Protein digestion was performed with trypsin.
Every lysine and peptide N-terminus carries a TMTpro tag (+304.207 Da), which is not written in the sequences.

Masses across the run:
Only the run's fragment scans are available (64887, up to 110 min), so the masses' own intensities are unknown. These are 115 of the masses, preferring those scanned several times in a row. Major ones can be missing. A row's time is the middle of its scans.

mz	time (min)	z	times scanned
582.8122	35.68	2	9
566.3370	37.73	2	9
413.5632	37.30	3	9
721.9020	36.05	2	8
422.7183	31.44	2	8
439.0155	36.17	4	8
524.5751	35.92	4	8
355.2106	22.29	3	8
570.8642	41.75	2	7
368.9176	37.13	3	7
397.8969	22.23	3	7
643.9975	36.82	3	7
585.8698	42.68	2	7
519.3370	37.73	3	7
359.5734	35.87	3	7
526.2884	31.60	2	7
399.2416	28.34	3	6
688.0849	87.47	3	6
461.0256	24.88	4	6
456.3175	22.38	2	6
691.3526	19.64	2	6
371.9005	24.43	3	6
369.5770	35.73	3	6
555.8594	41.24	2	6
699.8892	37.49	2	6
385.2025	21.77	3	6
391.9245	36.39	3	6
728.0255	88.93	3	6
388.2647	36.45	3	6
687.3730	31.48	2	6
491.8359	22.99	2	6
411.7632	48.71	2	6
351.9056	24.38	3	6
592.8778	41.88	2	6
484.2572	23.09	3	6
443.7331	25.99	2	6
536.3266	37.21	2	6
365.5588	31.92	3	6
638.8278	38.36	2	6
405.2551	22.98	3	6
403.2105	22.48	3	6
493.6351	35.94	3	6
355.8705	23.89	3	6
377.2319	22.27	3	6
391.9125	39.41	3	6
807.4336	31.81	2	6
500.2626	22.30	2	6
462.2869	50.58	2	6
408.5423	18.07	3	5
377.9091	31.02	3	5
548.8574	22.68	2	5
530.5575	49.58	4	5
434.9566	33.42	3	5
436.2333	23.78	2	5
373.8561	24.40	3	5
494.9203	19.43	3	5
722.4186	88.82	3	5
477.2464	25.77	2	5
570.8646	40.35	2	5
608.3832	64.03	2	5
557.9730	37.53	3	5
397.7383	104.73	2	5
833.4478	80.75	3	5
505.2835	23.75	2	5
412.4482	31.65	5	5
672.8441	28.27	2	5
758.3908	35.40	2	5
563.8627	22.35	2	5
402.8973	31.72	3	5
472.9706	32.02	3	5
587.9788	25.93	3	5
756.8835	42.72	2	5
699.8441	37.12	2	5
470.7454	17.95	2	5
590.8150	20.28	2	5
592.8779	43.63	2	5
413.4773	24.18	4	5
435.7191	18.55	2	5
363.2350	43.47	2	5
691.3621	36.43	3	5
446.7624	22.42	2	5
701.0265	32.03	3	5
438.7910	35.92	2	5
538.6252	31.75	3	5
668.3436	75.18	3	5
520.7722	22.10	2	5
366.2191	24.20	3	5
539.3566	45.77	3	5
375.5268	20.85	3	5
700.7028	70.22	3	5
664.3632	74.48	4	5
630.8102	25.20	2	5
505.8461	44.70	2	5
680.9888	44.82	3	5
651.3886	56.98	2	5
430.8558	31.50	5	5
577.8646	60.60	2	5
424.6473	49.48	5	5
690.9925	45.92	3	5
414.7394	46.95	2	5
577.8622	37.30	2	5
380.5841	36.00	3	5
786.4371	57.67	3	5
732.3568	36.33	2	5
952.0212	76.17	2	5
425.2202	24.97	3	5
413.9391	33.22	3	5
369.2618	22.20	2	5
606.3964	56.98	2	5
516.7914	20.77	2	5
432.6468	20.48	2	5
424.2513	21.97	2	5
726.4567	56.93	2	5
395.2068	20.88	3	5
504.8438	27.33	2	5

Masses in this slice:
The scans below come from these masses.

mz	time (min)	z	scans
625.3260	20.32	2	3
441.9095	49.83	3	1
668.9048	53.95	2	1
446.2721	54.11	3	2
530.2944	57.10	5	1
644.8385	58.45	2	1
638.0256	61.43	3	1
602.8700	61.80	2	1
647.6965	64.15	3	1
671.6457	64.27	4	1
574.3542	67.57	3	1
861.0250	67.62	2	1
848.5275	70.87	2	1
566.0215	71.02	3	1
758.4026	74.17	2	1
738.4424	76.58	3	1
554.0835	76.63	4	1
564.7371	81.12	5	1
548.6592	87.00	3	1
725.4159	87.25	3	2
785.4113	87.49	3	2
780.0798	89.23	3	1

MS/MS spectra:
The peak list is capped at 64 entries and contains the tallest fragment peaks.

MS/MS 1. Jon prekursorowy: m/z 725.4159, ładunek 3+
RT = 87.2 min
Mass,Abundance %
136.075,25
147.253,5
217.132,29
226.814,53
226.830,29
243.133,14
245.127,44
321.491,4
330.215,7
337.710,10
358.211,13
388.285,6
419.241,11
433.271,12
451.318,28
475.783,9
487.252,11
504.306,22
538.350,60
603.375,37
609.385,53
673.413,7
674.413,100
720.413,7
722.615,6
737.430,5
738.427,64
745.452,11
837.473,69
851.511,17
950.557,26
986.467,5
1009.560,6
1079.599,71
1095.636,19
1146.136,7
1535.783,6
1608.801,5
What each peak is: 451.318 = y1+, 538.350 = y2+, 609.385 = y3+, 738.427 = y4+, 851.511 = y5+, 1095.636 = y7+, 433.271 = b1+, 504.306 = b2+, 603.375 = b3+, 674.413 = b4+, 837.473 = b5+, 950.557 = b6+, 1079.599 = b7+, 720.413 = y4-H2O+, 217.132 = int PF-CO, 243.133 = int LE, 245.127 = int PF, 358.211 = int PFI, 487.252 = int LEPF, 136.075 = imm Y
Putative peptide: QAVAYLEPFIEASK (confidence 0.99)

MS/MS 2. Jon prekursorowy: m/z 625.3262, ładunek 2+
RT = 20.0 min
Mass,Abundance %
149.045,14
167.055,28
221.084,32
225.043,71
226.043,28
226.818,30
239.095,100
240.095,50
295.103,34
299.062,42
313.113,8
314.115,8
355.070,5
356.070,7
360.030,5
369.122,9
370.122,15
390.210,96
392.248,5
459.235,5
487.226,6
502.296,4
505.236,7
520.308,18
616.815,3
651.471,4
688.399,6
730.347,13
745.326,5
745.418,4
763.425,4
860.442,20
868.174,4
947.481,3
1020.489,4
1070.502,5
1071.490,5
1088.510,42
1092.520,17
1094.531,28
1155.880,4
What each peak is: 390.210 = y4+, 505.236 = y5+, 730.347 = y8+, 392.248 = b1+, 520.308 = b2+, 688.399 = b4+, 745.418 = b5+, 860.442 = b6+, 947.481 = b7+, 487.226 = y5-H2O+, 502.296 = b2-H2O+, 616.815 = p-NH3++
Putative peptide: SQPAGN[Deamidated]SGAR (confidence 0.99)

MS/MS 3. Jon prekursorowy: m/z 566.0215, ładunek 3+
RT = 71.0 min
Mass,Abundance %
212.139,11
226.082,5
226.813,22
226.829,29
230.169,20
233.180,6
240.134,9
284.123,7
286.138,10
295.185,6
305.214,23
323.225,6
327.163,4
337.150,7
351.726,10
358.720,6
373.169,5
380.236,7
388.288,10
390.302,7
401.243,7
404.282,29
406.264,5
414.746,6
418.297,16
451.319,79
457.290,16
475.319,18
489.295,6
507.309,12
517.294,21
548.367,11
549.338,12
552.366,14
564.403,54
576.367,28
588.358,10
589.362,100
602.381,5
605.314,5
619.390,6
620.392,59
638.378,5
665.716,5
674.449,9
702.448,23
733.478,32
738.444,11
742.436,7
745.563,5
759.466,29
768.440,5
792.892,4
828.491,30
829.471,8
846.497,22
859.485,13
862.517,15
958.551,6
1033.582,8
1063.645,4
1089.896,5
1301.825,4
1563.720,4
What each peak is: 451.319 = y1+, 564.403 = y2+, 406.264 = b1+, 507.309 = b2+, 620.392 = b3+, 733.478 = b4+, 862.517 = b5+, 1033.582 = b7+, 489.295 = b2-H2O+, 602.381 = b3-H2O+, 958.551 = b6-H2O+, 305.214 = cleaved tag
Putative peptide: TTLIENGVLK (confidence 0.99)

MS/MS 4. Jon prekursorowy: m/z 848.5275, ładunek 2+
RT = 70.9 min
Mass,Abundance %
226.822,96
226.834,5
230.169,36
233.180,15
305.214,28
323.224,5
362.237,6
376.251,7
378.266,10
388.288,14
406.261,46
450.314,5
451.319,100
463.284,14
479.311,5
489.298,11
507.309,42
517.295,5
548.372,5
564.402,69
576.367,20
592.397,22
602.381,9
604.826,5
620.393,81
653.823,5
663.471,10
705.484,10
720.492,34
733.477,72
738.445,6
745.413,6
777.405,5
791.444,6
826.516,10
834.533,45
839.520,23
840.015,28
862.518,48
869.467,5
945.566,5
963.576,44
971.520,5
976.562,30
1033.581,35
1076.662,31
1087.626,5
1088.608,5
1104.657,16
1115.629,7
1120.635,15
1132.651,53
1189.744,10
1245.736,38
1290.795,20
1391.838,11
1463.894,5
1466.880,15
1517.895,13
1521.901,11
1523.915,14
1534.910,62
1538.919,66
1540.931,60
The same neutral mass as scan 3, in a different charge state and at about the same time. The peaks in common include that scan's b1+, b2+, b3+, b4+, b5+, b7+, y1+ and y2+.
What each peak is: 451.319 = y1+, 564.402 = y2+, 663.471 = y3+, 720.492 = y4+, 834.533 = y5+, 963.576 = y6+, 1076.662 = y7+, 1189.744 = y8+, 1290.795 = y9+, 406.261 = b1+, 507.309 = b2+, 620.393 = b3+, 733.477 = b4+, 862.518 = b5+, 976.562 = b6+, 1033.581 = b7+, 1132.651 = b8+, 1245.736 = b9+, 945.566 = y6-H2O+, 489.298 = b2-H2O+, 602.381 = b3-H2O+, 1115.629 = b8-NH3+, 378.266 = a1+, 479.311 = a2+, 592.397 = a3+, 705.484 = a4+, 1104.657 = a8+, 839.520 = p-H2O++, 840.015 = p-NH3++, 305.214 = cleaved tag
Putative peptide: TTLIENGVLK (confidence 0.99)

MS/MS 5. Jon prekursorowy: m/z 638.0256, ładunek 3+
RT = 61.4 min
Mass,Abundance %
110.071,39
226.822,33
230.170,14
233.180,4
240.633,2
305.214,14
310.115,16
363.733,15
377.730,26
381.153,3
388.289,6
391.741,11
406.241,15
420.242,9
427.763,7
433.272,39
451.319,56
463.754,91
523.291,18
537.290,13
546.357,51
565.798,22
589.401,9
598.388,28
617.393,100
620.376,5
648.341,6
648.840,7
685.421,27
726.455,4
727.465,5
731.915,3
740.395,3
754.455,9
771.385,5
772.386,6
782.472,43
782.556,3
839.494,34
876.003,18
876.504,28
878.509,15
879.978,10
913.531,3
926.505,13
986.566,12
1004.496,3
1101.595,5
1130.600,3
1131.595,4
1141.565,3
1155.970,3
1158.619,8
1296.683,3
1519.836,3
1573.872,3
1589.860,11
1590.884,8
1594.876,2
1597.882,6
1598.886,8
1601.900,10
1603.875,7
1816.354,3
What each peak is: 451.319 = y1+, 598.388 = y2+, 685.421 = y3+, 782.472 = y4+, 391.741 = y4++, 839.494 = y5+, 986.566 = y6+, 1101.595 = y7+, 1158.619 = y8+, 648.341 = y9++, 740.395 = y11++, 433.272 = b1+, 546.357 = b2+, 617.393 = b3+, 754.455 = b4+, 377.730 = b4++, 406.241 = b5++, 926.505 = b6+, 463.754 = b6++, 537.290 = b7++, 1130.600 = b8+, 565.798 = b8++, 648.840 = b10-H2O++, 589.401 = a3+, 726.455 = a4+, 310.115 = int HGD, 381.153 = int AHGD, 110.071 = imm H, 305.214 = cleaved tag, 1131.595 = b8+ iso1
Putative peptide: QLAHGDFGPSFK (confidence 0.99)

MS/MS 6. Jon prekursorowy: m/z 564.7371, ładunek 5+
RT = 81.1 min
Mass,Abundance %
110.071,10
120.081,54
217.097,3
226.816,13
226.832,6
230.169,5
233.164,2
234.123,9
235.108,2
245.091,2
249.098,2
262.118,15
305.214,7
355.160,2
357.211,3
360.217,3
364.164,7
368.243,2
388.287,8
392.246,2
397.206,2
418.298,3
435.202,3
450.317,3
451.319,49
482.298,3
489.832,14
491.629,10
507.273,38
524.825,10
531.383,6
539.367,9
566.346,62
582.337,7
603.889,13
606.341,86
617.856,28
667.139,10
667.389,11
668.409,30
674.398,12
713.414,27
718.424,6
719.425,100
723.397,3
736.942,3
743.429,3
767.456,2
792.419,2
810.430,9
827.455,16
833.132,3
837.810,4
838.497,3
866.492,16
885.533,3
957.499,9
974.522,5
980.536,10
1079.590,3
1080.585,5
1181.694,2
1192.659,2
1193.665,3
What each peak is: 368.243 = y4++, 524.825 = y7++, 582.337 = y8++, 617.856 = y9++, 674.398 = y10++, 489.832 = b4++, 539.367 = b5++, 603.889 = b6++, 668.409 = b7++, 736.942 = b8++, 491.629 = b8+++, 110.071 = imm H, 305.214 = cleaved tag
Putative peptide: AVAKVEEHIADALEKGAR (confidence 0.99)

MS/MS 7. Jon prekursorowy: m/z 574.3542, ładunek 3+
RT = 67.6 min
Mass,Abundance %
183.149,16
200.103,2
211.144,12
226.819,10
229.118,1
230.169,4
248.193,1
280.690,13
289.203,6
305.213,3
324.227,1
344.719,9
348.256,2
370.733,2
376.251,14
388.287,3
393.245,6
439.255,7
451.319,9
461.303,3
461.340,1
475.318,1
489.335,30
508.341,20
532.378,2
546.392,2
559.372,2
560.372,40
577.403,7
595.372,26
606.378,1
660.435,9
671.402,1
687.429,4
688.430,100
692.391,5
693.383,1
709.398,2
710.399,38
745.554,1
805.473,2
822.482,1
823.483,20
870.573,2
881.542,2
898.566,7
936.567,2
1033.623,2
What each peak is: 451.319 = y1+, 508.341 = y2+, 595.372 = y3+, 710.399 = y4+, 823.483 = y5+, 936.567 = y6+, 1033.623 = y7+, 376.251 = b1+, 489.335 = b2+, 560.372 = b3+, 688.430 = b4+, 898.566 = b6+, 692.391 = y4-H2O+, 805.473 = y5-H2O+, 671.402 = b4-NH3+, 881.542 = b6-NH3+, 348.256 = a1+, 461.340 = a2+, 532.378 = a3+, 660.435 = a4+, 870.573 = a6+, 183.149 = int PL-CO, 200.103 = int AQ, 211.144 = int PL, 229.118 = int ID, 324.227 = int PLI, 439.255 = int PLID, 305.213 = cleaved tag
Putative peptide: ALAQPLIDSGK (confidence 0.99)

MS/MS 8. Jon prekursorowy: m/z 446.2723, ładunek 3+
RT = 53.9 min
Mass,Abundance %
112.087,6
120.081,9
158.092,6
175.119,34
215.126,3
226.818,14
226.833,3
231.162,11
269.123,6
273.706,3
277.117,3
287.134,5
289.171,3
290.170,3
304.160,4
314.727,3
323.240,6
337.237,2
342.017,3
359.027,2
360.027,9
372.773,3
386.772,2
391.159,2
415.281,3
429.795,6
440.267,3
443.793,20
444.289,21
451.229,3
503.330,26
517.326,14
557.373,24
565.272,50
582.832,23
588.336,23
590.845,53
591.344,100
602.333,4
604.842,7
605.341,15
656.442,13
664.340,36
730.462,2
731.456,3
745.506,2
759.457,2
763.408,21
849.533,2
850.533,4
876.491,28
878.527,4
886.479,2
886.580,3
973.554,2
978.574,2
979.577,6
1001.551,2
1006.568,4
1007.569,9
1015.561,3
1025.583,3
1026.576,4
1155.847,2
What each peak is: 175.119 = y1+, 304.160 = y2+, 451.229 = y3+, 565.272 = y5+, 664.340 = y6+, 763.408 = y7+, 876.491 = y8+, 231.162 = b1++, 337.237 = b3++, 386.772 = b4++, 415.281 = b5++, 886.580 = b6+, 443.793 = b6++, 517.326 = b7++, 158.092 = y1-NH3+, 287.134 = y2-NH3+, 557.373 = b2-NH3+, 656.442 = b3-NH3+, 440.267 = p-H2O+++, 277.117 = int FE, 391.159 = int GGFE, 112.087 = imm R-NH3, 120.081 = imm F
Putative peptide: RLVVGGFER (confidence 0.99)

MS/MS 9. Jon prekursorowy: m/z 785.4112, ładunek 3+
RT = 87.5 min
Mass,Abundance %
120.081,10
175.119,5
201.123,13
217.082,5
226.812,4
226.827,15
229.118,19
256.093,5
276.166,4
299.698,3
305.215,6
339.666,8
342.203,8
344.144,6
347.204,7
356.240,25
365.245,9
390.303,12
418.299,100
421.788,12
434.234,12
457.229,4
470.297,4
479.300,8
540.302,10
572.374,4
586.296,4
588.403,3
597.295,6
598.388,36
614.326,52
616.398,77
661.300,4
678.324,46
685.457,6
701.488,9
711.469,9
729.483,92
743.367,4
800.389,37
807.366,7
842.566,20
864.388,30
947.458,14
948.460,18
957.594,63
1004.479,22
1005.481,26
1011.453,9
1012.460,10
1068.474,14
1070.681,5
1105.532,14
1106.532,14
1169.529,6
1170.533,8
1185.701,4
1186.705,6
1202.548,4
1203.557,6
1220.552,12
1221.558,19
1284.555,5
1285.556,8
What each peak is: 175.119 = y1+, 276.166 = y2+, 347.204 = y3+, 434.234 = y4+, 678.324 = y6+, 339.666 = y6++, 807.366 = y7+, 864.388 = y8+, 1011.453 = y9+, 1068.474 = y10+, 1169.529 = y11+, 1284.555 = y12+, 418.299 = b1+, 616.398 = b3+, 729.483 = b4+, 842.566 = b5+, 957.594 = b6+, 1070.681 = b7+, 1185.701 = b8+, 614.326 = y6-CH4SO+, 661.300 = y6-NH3+, 743.367 = y7-CH4SO+, 800.389 = y8-CH4SO+, 947.458 = y9-CH4SO+, 1004.479 = y10-CH4SO+, 1105.532 = y11-CH4SO+, 1220.552 = y12-CH4SO+, 598.388 = b3-H2O+, 711.469 = b4-H2O+, 390.303 = a1+, 588.403 = a3+, 701.488 = a4+, 201.123 = int ID-CO, 217.082 = int DT, 229.118 = int ID, 342.203 = int IID, 344.144 = int DID, 457.229 = int IDID, 540.302 = int PTIID, 120.081 = imm F, 305.215 = cleaved tag, 1005.481 = y10-CH4SO+ iso1, 1012.460 = y9+ iso1, 1106.532 = y11-CH4SO+ iso1, 1170.533 = y11+ iso1, 1186.705 = b8+ iso1, 1285.556 = y12+ iso1
Putative peptide: LPTIIDIDTGFGEPM[Oxidation]SATR (confidence 0.99)

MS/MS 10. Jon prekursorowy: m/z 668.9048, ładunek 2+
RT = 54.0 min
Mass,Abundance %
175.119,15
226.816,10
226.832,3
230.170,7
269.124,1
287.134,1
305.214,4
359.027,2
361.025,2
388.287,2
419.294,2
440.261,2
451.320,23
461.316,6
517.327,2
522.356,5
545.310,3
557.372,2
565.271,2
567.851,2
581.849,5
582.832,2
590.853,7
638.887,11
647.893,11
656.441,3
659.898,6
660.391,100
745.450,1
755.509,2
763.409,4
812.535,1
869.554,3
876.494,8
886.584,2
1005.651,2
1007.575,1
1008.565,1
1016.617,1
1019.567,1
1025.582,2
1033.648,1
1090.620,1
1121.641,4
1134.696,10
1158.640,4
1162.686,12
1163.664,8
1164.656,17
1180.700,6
The same neutral mass as scan 8, in a different charge state and at about the same time. Shared peaks include that scan's b6+, b7++, y1+, y5+, y7+ and y8+.
What each peak is: 175.119 = y1+, 565.271 = y5+, 763.409 = y7+, 876.494 = y8+, 461.316 = b1+, 886.584 = b6+, 1033.648 = b7+, 517.327 = b7++, 1162.686 = b8+, 581.849 = b8++, 287.134 = y2-NH3+, 557.372 = b2-NH3+, 656.441 = b3-NH3+, 755.509 = b4-NH3+, 812.535 = b5-NH3+, 869.554 = b6-NH3+, 1016.617 = b7-NH3+, 1005.651 = a7+, 1134.696 = a8+, 659.898 = p-H2O++, 660.391 = p-NH3++, 305.214 = cleaved tag
Putative peptide: RLVVGGFER (confidence 0.99)

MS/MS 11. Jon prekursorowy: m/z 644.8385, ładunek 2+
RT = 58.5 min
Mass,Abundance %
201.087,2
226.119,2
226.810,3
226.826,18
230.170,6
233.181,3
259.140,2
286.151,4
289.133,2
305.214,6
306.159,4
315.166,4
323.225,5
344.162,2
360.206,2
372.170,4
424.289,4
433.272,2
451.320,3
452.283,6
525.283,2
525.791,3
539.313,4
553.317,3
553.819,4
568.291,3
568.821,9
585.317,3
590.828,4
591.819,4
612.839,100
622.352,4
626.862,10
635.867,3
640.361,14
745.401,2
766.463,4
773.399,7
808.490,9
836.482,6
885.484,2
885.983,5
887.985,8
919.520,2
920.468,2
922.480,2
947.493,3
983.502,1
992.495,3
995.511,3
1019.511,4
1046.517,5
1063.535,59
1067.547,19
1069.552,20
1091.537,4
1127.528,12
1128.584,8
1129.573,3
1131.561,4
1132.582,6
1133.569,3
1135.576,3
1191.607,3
What each peak is: 306.159 = y2+, 452.283 = b1+, 539.313 = b2+, 640.361 = b3+, 836.482 = b5+, 289.133 = y2-NH3+, 585.317 = y5-CH4SO+, 773.399 = y7-CH4SO+, 622.352 = b3-H2O+, 919.520 = b6-CH4SO+, 424.289 = a1+, 808.490 = a5+, 612.839 = p-CH4SO++, 305.214 = cleaved tag
Putative peptide: FSTPVM[Oxidation]MR (confidence 0.90)

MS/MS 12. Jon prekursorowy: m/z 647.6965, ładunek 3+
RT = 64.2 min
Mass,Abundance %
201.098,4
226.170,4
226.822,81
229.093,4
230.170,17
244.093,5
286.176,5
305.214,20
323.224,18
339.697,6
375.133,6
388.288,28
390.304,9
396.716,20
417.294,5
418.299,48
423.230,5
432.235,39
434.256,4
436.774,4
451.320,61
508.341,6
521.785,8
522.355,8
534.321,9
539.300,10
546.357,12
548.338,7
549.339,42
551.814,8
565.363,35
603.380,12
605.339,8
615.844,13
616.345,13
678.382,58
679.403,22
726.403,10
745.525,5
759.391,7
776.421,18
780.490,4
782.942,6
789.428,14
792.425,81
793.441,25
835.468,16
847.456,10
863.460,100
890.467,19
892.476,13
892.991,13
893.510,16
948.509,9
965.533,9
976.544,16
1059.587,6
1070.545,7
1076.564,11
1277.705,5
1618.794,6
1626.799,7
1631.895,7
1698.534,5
What each peak is: 451.320 = y1+, 565.363 = y2+, 679.403 = y3+, 793.441 = y4+, 965.533 = y6+, 418.299 = b1+, 549.339 = b2+, 678.382 = b3+, 792.425 = b4+, 863.460 = b5+, 976.544 = b6+, 548.338 = y2-NH3+, 776.421 = y4-NH3+, 847.456 = y5-NH3+, 948.509 = y6-NH3+, 1059.587 = b7-H2O+, 390.304 = a1+, 835.468 = a5+, 201.098 = int NN-CO, 229.093 = int NN, 244.093 = int EN, 286.176 = int ALT, 375.133 = int MEN, 305.214 = cleaved tag
Putative peptide: IMENALTANNNK (confidence 0.99)

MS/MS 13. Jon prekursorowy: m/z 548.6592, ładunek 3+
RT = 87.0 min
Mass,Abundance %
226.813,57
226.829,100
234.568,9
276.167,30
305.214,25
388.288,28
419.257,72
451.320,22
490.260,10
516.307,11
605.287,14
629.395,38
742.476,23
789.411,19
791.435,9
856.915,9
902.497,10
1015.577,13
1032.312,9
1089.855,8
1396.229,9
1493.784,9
What each peak is: 276.167 = y2+, 490.260 = y4+, 605.287 = y5+, 789.411 = y7+, 902.497 = y8+, 1015.577 = y9+, 419.257 = b1+, 516.307 = b2+, 629.395 = b3+, 742.476 = b4+, 305.214 = cleaved tag
Putative peptide: NPIILALDVDTR (confidence 0.99)

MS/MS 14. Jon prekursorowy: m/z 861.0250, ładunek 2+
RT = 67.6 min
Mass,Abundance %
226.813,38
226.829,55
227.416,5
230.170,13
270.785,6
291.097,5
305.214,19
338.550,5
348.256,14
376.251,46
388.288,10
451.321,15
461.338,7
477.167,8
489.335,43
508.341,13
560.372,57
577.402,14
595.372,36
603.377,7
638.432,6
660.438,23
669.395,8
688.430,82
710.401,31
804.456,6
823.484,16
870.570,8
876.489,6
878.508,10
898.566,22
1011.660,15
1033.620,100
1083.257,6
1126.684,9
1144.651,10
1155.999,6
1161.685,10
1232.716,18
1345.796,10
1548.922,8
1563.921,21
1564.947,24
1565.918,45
The same neutral mass as scan 7, in a different charge state and at about the same time. The peaks in common include scan 7's b4+, b6+, y1+, y2+, y3+, y4+, y5+ and y7+.
What each peak is: 451.321 = y1+, 508.341 = y2+, 595.372 = y3+, 710.401 = y4+, 823.484 = y5+, 1033.620 = y7+, 1161.685 = y8+, 1232.716 = y9+, 1345.796 = y10+, 376.251 = b1+, 489.335 = b2+, 560.372 = b3+, 688.430 = b4+, 898.566 = b6+, 1011.660 = b7+, 1126.684 = b8+, 1144.651 = y8-NH3+, 348.256 = a1+, 461.338 = a2+, 660.438 = a4+, 870.570 = a6+, 305.214 = cleaved tag
Putative peptide: ALAQPLIDSGK (confidence 0.99)

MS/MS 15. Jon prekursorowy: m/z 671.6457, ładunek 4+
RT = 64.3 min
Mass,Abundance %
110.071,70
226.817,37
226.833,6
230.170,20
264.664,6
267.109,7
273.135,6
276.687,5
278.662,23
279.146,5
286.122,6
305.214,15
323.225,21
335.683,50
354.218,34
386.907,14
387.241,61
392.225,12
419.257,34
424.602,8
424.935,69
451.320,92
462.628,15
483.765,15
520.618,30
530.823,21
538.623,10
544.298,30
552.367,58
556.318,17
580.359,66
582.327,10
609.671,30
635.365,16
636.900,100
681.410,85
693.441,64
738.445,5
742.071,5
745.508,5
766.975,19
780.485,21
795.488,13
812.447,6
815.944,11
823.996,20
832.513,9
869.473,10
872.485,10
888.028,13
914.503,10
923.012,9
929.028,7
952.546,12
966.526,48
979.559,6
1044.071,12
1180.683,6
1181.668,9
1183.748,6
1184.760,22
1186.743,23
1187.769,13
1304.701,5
What each peak is: 451.320 = y1+, 552.367 = y2+, 276.687 = y2++, 681.410 = y3+, 780.485 = y4+, 530.823 = b4++, 354.218 = b4+++, 580.359 = b5++, 387.241 = b5+++, 636.900 = b6++, 424.935 = b6+++, 693.441 = b7++, 462.628 = b7+++, 766.975 = b8++, 795.488 = b9++, 823.996 = b10++, 888.028 = b11++, 952.546 = b12++, 635.365 = b12+++, 110.071 = imm H, 305.214 = cleaved tag
Putative peptide: GHKEVLIFGGQEVETK (confidence 0.99)

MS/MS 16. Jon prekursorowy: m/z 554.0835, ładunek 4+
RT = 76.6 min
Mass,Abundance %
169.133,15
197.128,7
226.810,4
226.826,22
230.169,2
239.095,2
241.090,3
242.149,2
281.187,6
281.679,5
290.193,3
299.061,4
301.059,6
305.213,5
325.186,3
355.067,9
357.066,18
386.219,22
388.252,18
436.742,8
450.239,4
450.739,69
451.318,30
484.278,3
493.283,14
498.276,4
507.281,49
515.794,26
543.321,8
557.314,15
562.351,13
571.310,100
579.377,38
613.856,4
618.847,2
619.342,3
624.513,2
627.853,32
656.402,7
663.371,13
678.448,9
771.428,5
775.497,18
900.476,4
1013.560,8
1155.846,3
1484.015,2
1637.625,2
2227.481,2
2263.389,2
What each peak is: 451.318 = y1+, 579.377 = y2+, 290.193 = y2++, 678.448 = y3+, 775.497 = y4+, 388.252 = y4++, 543.321 = b2+, 656.402 = b3+, 771.428 = b4+, 386.219 = b4++, 900.476 = b5+, 450.739 = b5++, 1013.560 = b6+, 507.281 = b6++, 571.310 = b7++, 627.853 = b8++, 663.371 = b9++, 562.351 = y2-NH3+, 281.679 = y2-NH3++, 498.276 = b6-H2O++, 618.847 = b8-H2O++, 619.342 = b8-NH3++, 169.133 = int PV-CO, 197.128 = int PV, 242.149 = int LQ, 325.186 = int PVQ, 484.278 = int ELQL, 305.213 = cleaved tag
Putative peptide: THIDELQLALPVQK (confidence 0.99)

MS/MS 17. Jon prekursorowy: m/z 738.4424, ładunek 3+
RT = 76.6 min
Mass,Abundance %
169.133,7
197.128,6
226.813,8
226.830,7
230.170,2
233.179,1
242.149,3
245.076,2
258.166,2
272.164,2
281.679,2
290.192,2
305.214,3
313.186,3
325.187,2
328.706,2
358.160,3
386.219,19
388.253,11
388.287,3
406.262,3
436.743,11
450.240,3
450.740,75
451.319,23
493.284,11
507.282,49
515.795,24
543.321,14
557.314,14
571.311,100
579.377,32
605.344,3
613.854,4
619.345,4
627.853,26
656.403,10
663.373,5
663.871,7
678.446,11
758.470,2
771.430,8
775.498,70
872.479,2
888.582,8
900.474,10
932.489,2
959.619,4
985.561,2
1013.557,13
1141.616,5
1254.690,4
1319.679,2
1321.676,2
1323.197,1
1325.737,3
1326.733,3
Same neutral mass as scan 16, at another charge and at about the same time. Recurring here: that scan's b8++, b9++, y1+, y2+, y2++, y3+, y4+ and y4++.
What each peak is: 451.319 = y1+, 579.377 = y2+, 290.192 = y2++, 678.446 = y3+, 775.498 = y4+, 388.253 = y4++, 888.582 = y5+, 959.619 = y6+, 406.262 = b1+, 543.321 = b2+, 272.164 = b2++, 656.403 = b3+, 328.706 = b3++, 771.430 = b4+, 386.219 = b4++, 900.474 = b5+, 450.740 = b5++, 1013.557 = b6+, 507.282 = b6++, 1141.616 = b7+, 571.311 = b7++, 1254.690 = b8+, 627.853 = b8++, 1325.737 = b9+, 663.373 = b9++, 281.679 = y2-NH3++, 758.470 = y4-NH3+, 619.345 = b8-NH3++, 872.479 = a5+, 985.561 = a6+, 169.133 = int PV-CO, 197.128 = int PV, 242.149 = int LQ, 245.076 = int DE, 313.186 = int QLA, 325.187 = int PVQ, 358.160 = int IDE, 305.214 = cleaved tag, 663.871 = b9++ iso1, 1326.733 = b9+ iso1
Putative peptide: THIDELQLALPVQK (confidence 0.99)

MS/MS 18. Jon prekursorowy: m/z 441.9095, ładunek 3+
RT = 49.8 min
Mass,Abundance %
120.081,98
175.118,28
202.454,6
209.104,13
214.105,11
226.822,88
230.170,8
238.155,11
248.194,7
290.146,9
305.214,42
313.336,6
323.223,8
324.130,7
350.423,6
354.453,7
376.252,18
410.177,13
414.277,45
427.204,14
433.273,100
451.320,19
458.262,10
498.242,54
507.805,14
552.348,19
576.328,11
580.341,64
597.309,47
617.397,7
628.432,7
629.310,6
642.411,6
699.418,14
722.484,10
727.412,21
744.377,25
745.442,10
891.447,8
What each peak is: 175.118 = y1+, 290.146 = y2+, 427.204 = y3+, 214.105 = y3++, 498.242 = y4+, 597.309 = y5+, 744.377 = y6+, 891.447 = y7+, 433.273 = b1+, 580.341 = b2+, 727.412 = b3+, 410.177 = y3-NH3+, 552.348 = a2+, 699.418 = a3+, 209.104 = int AH, 324.130 = int AHD, 120.081 = imm F, 305.214 = cleaved tag
Putative peptide: QFFVAHDR (confidence 0.99)

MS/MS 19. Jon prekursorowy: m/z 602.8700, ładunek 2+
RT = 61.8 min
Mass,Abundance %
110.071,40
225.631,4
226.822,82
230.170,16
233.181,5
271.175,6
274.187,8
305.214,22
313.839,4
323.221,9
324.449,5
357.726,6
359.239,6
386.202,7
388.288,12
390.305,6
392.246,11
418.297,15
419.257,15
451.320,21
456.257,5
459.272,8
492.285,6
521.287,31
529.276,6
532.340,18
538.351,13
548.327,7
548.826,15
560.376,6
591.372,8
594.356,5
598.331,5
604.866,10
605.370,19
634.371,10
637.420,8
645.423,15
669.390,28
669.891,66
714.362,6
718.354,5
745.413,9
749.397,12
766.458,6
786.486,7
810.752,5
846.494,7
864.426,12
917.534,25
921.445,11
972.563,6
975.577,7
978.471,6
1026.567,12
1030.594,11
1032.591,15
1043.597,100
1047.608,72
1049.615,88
What each peak is: 359.239 = y3+, 786.486 = y7+, 419.257 = b1+, 532.340 = b2+, 645.423 = b3+, 846.494 = b5+, 917.534 = b6+, 271.175 = y2-NH3+, 456.257 = y4-NH3+, 594.356 = p-NH3++, 305.214 = cleaved tag
Putative peptide: NILSNAIR (confidence 0.35) / NLLSNALR (confidence 0.15)
Mass alone cannot separate the I and L versions.

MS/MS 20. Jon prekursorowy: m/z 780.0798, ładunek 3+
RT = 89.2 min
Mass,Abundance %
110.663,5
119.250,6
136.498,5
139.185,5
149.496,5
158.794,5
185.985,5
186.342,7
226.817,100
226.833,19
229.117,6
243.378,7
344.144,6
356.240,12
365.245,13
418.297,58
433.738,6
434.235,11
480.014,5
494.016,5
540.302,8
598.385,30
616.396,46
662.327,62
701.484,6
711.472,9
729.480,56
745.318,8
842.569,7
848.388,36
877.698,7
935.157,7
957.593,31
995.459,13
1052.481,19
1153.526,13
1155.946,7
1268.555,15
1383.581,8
Against scan 9, the neutral mass is about 15.99 Da lighter. Shared peaks include that scan's b1+, b3+, b4+, b5+, b6+ and y4+. Moved by the same mass: scan 9's y6+ to 662.327, y8+ to 848.388, y9+ to 995.459, y10+ to 1052.481, y11+ to 1153.526.
What each peak is: 434.235 = y4+, 662.327 = y6+, 848.388 = y8+, 995.459 = y9+, 1052.481 = y10+, 1153.526 = y11+, 1268.555 = y12+, 418.297 = b1+, 616.396 = b3+, 729.480 = b4+, 842.569 = b5+, 957.593 = b6+, 598.385 = b3-H2O+, 711.472 = b4-H2O+, 701.484 = a4+, 229.117 = int ID, 344.144 = int DID, 540.302 = int PTIID
Putative peptide: LPTIIDIDTGFGEPMSATR (confidence 0.99)

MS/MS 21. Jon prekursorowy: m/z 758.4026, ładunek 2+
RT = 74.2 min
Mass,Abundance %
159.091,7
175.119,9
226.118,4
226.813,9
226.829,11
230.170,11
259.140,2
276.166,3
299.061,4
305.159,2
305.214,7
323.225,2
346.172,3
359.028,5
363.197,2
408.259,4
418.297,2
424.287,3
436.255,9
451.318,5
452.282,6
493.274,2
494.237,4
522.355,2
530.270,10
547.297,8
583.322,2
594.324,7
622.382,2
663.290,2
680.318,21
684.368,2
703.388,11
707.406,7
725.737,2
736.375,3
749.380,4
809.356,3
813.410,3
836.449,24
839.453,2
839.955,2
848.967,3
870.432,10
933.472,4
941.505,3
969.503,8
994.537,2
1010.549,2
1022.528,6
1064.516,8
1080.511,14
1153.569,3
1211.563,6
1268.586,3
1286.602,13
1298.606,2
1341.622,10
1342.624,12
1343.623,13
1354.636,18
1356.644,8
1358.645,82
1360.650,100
What each peak is: 175.119 = y1+, 547.297 = y4+, 703.388 = y6+, 933.472 = y8+, 1064.516 = y9+, 452.282 = b1+, 583.322 = b2+, 684.368 = b3+, 813.410 = b4+, 870.432 = b5+, 969.503 = b6+, 305.159 = y2-NH3+, 530.270 = y4-NH3+, 424.287 = a1+, 941.505 = a6+, 305.214 = cleaved tag
Putative peptide: FMTEGVPQFR (confidence 0.99)
Probable second peptide in the scan: MGTIEWMSTR (2+, m/z 758.38): 276.166 = y2+, 363.197 = y3+, 493.274 = b2+, 494.237 = y4+, 594.324 = b3+, 680.318 = y5+, 707.406 = b4+, 809.356 = y6+, 836.449 = b5+, 1022.528 = b6+, 1080.511 = y9+, 1153.569 = b7+

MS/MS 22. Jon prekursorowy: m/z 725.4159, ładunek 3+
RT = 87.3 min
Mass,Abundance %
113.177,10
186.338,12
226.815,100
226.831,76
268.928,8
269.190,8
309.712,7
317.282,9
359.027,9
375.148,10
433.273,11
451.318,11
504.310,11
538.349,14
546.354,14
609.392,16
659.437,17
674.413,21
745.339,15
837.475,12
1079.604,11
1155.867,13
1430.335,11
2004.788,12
Same precursor as scan 1 and at about the same time. Recurring here: that scan's b1+, b2+, b4+, b5+, b7+, y1+, y2+ and y3+.
What each peak is: 451.318 = y1+, 538.349 = y2+, 609.392 = y3+, 433.273 = b1+, 504.310 = b2+, 674.413 = b4+, 837.475 = b5+, 1079.604 = b7+
Putative peptide: QAVAYLEPFIEASK (confidence 0.99)

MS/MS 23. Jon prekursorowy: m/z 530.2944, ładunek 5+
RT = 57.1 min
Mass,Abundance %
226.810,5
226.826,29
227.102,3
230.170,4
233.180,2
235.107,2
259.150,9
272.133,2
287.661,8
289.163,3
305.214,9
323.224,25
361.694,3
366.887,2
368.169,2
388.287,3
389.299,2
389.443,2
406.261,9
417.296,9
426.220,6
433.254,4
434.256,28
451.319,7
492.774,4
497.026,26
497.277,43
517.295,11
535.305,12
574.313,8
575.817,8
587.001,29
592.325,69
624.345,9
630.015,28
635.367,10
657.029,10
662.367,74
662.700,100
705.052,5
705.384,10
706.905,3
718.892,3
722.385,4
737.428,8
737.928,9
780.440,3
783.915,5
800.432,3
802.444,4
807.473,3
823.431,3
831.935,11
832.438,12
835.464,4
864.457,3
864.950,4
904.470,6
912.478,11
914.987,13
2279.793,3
What each peak is: none made
Putative peptide: not identified

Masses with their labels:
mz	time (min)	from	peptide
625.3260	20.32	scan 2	SQPAGN[Deamidated]SGAR
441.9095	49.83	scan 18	QFFVAHDR
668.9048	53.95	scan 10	RLVVGGFER
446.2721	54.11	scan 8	RLVVGGFER
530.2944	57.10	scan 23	no label
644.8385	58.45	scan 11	FSTPVM[Oxidation]MR
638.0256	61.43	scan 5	QLAHGDFGPSFK
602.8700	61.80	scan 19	NILSNAIR (only a guess)
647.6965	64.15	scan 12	IMENALTANNNK
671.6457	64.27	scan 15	GHKEVLIFGGQEVETK
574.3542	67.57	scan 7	ALAQPLIDSGK
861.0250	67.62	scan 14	ALAQPLIDSGK
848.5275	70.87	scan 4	TTLIENGVLK
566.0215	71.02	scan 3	TTLIENGVLK
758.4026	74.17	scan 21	FMTEGVPQFR
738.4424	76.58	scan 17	THIDELQLALPVQK
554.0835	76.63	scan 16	THIDELQLALPVQK
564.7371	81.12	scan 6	AVAKVEEHIADALEKGAR
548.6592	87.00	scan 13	NPIILALDVDTR
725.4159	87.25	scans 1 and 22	QAVAYLEPFIEASK
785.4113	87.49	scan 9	LPTIIDIDTGFGEPM[Oxidation]SATR
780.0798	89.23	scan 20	LPTIIDIDTGFGEPMSATR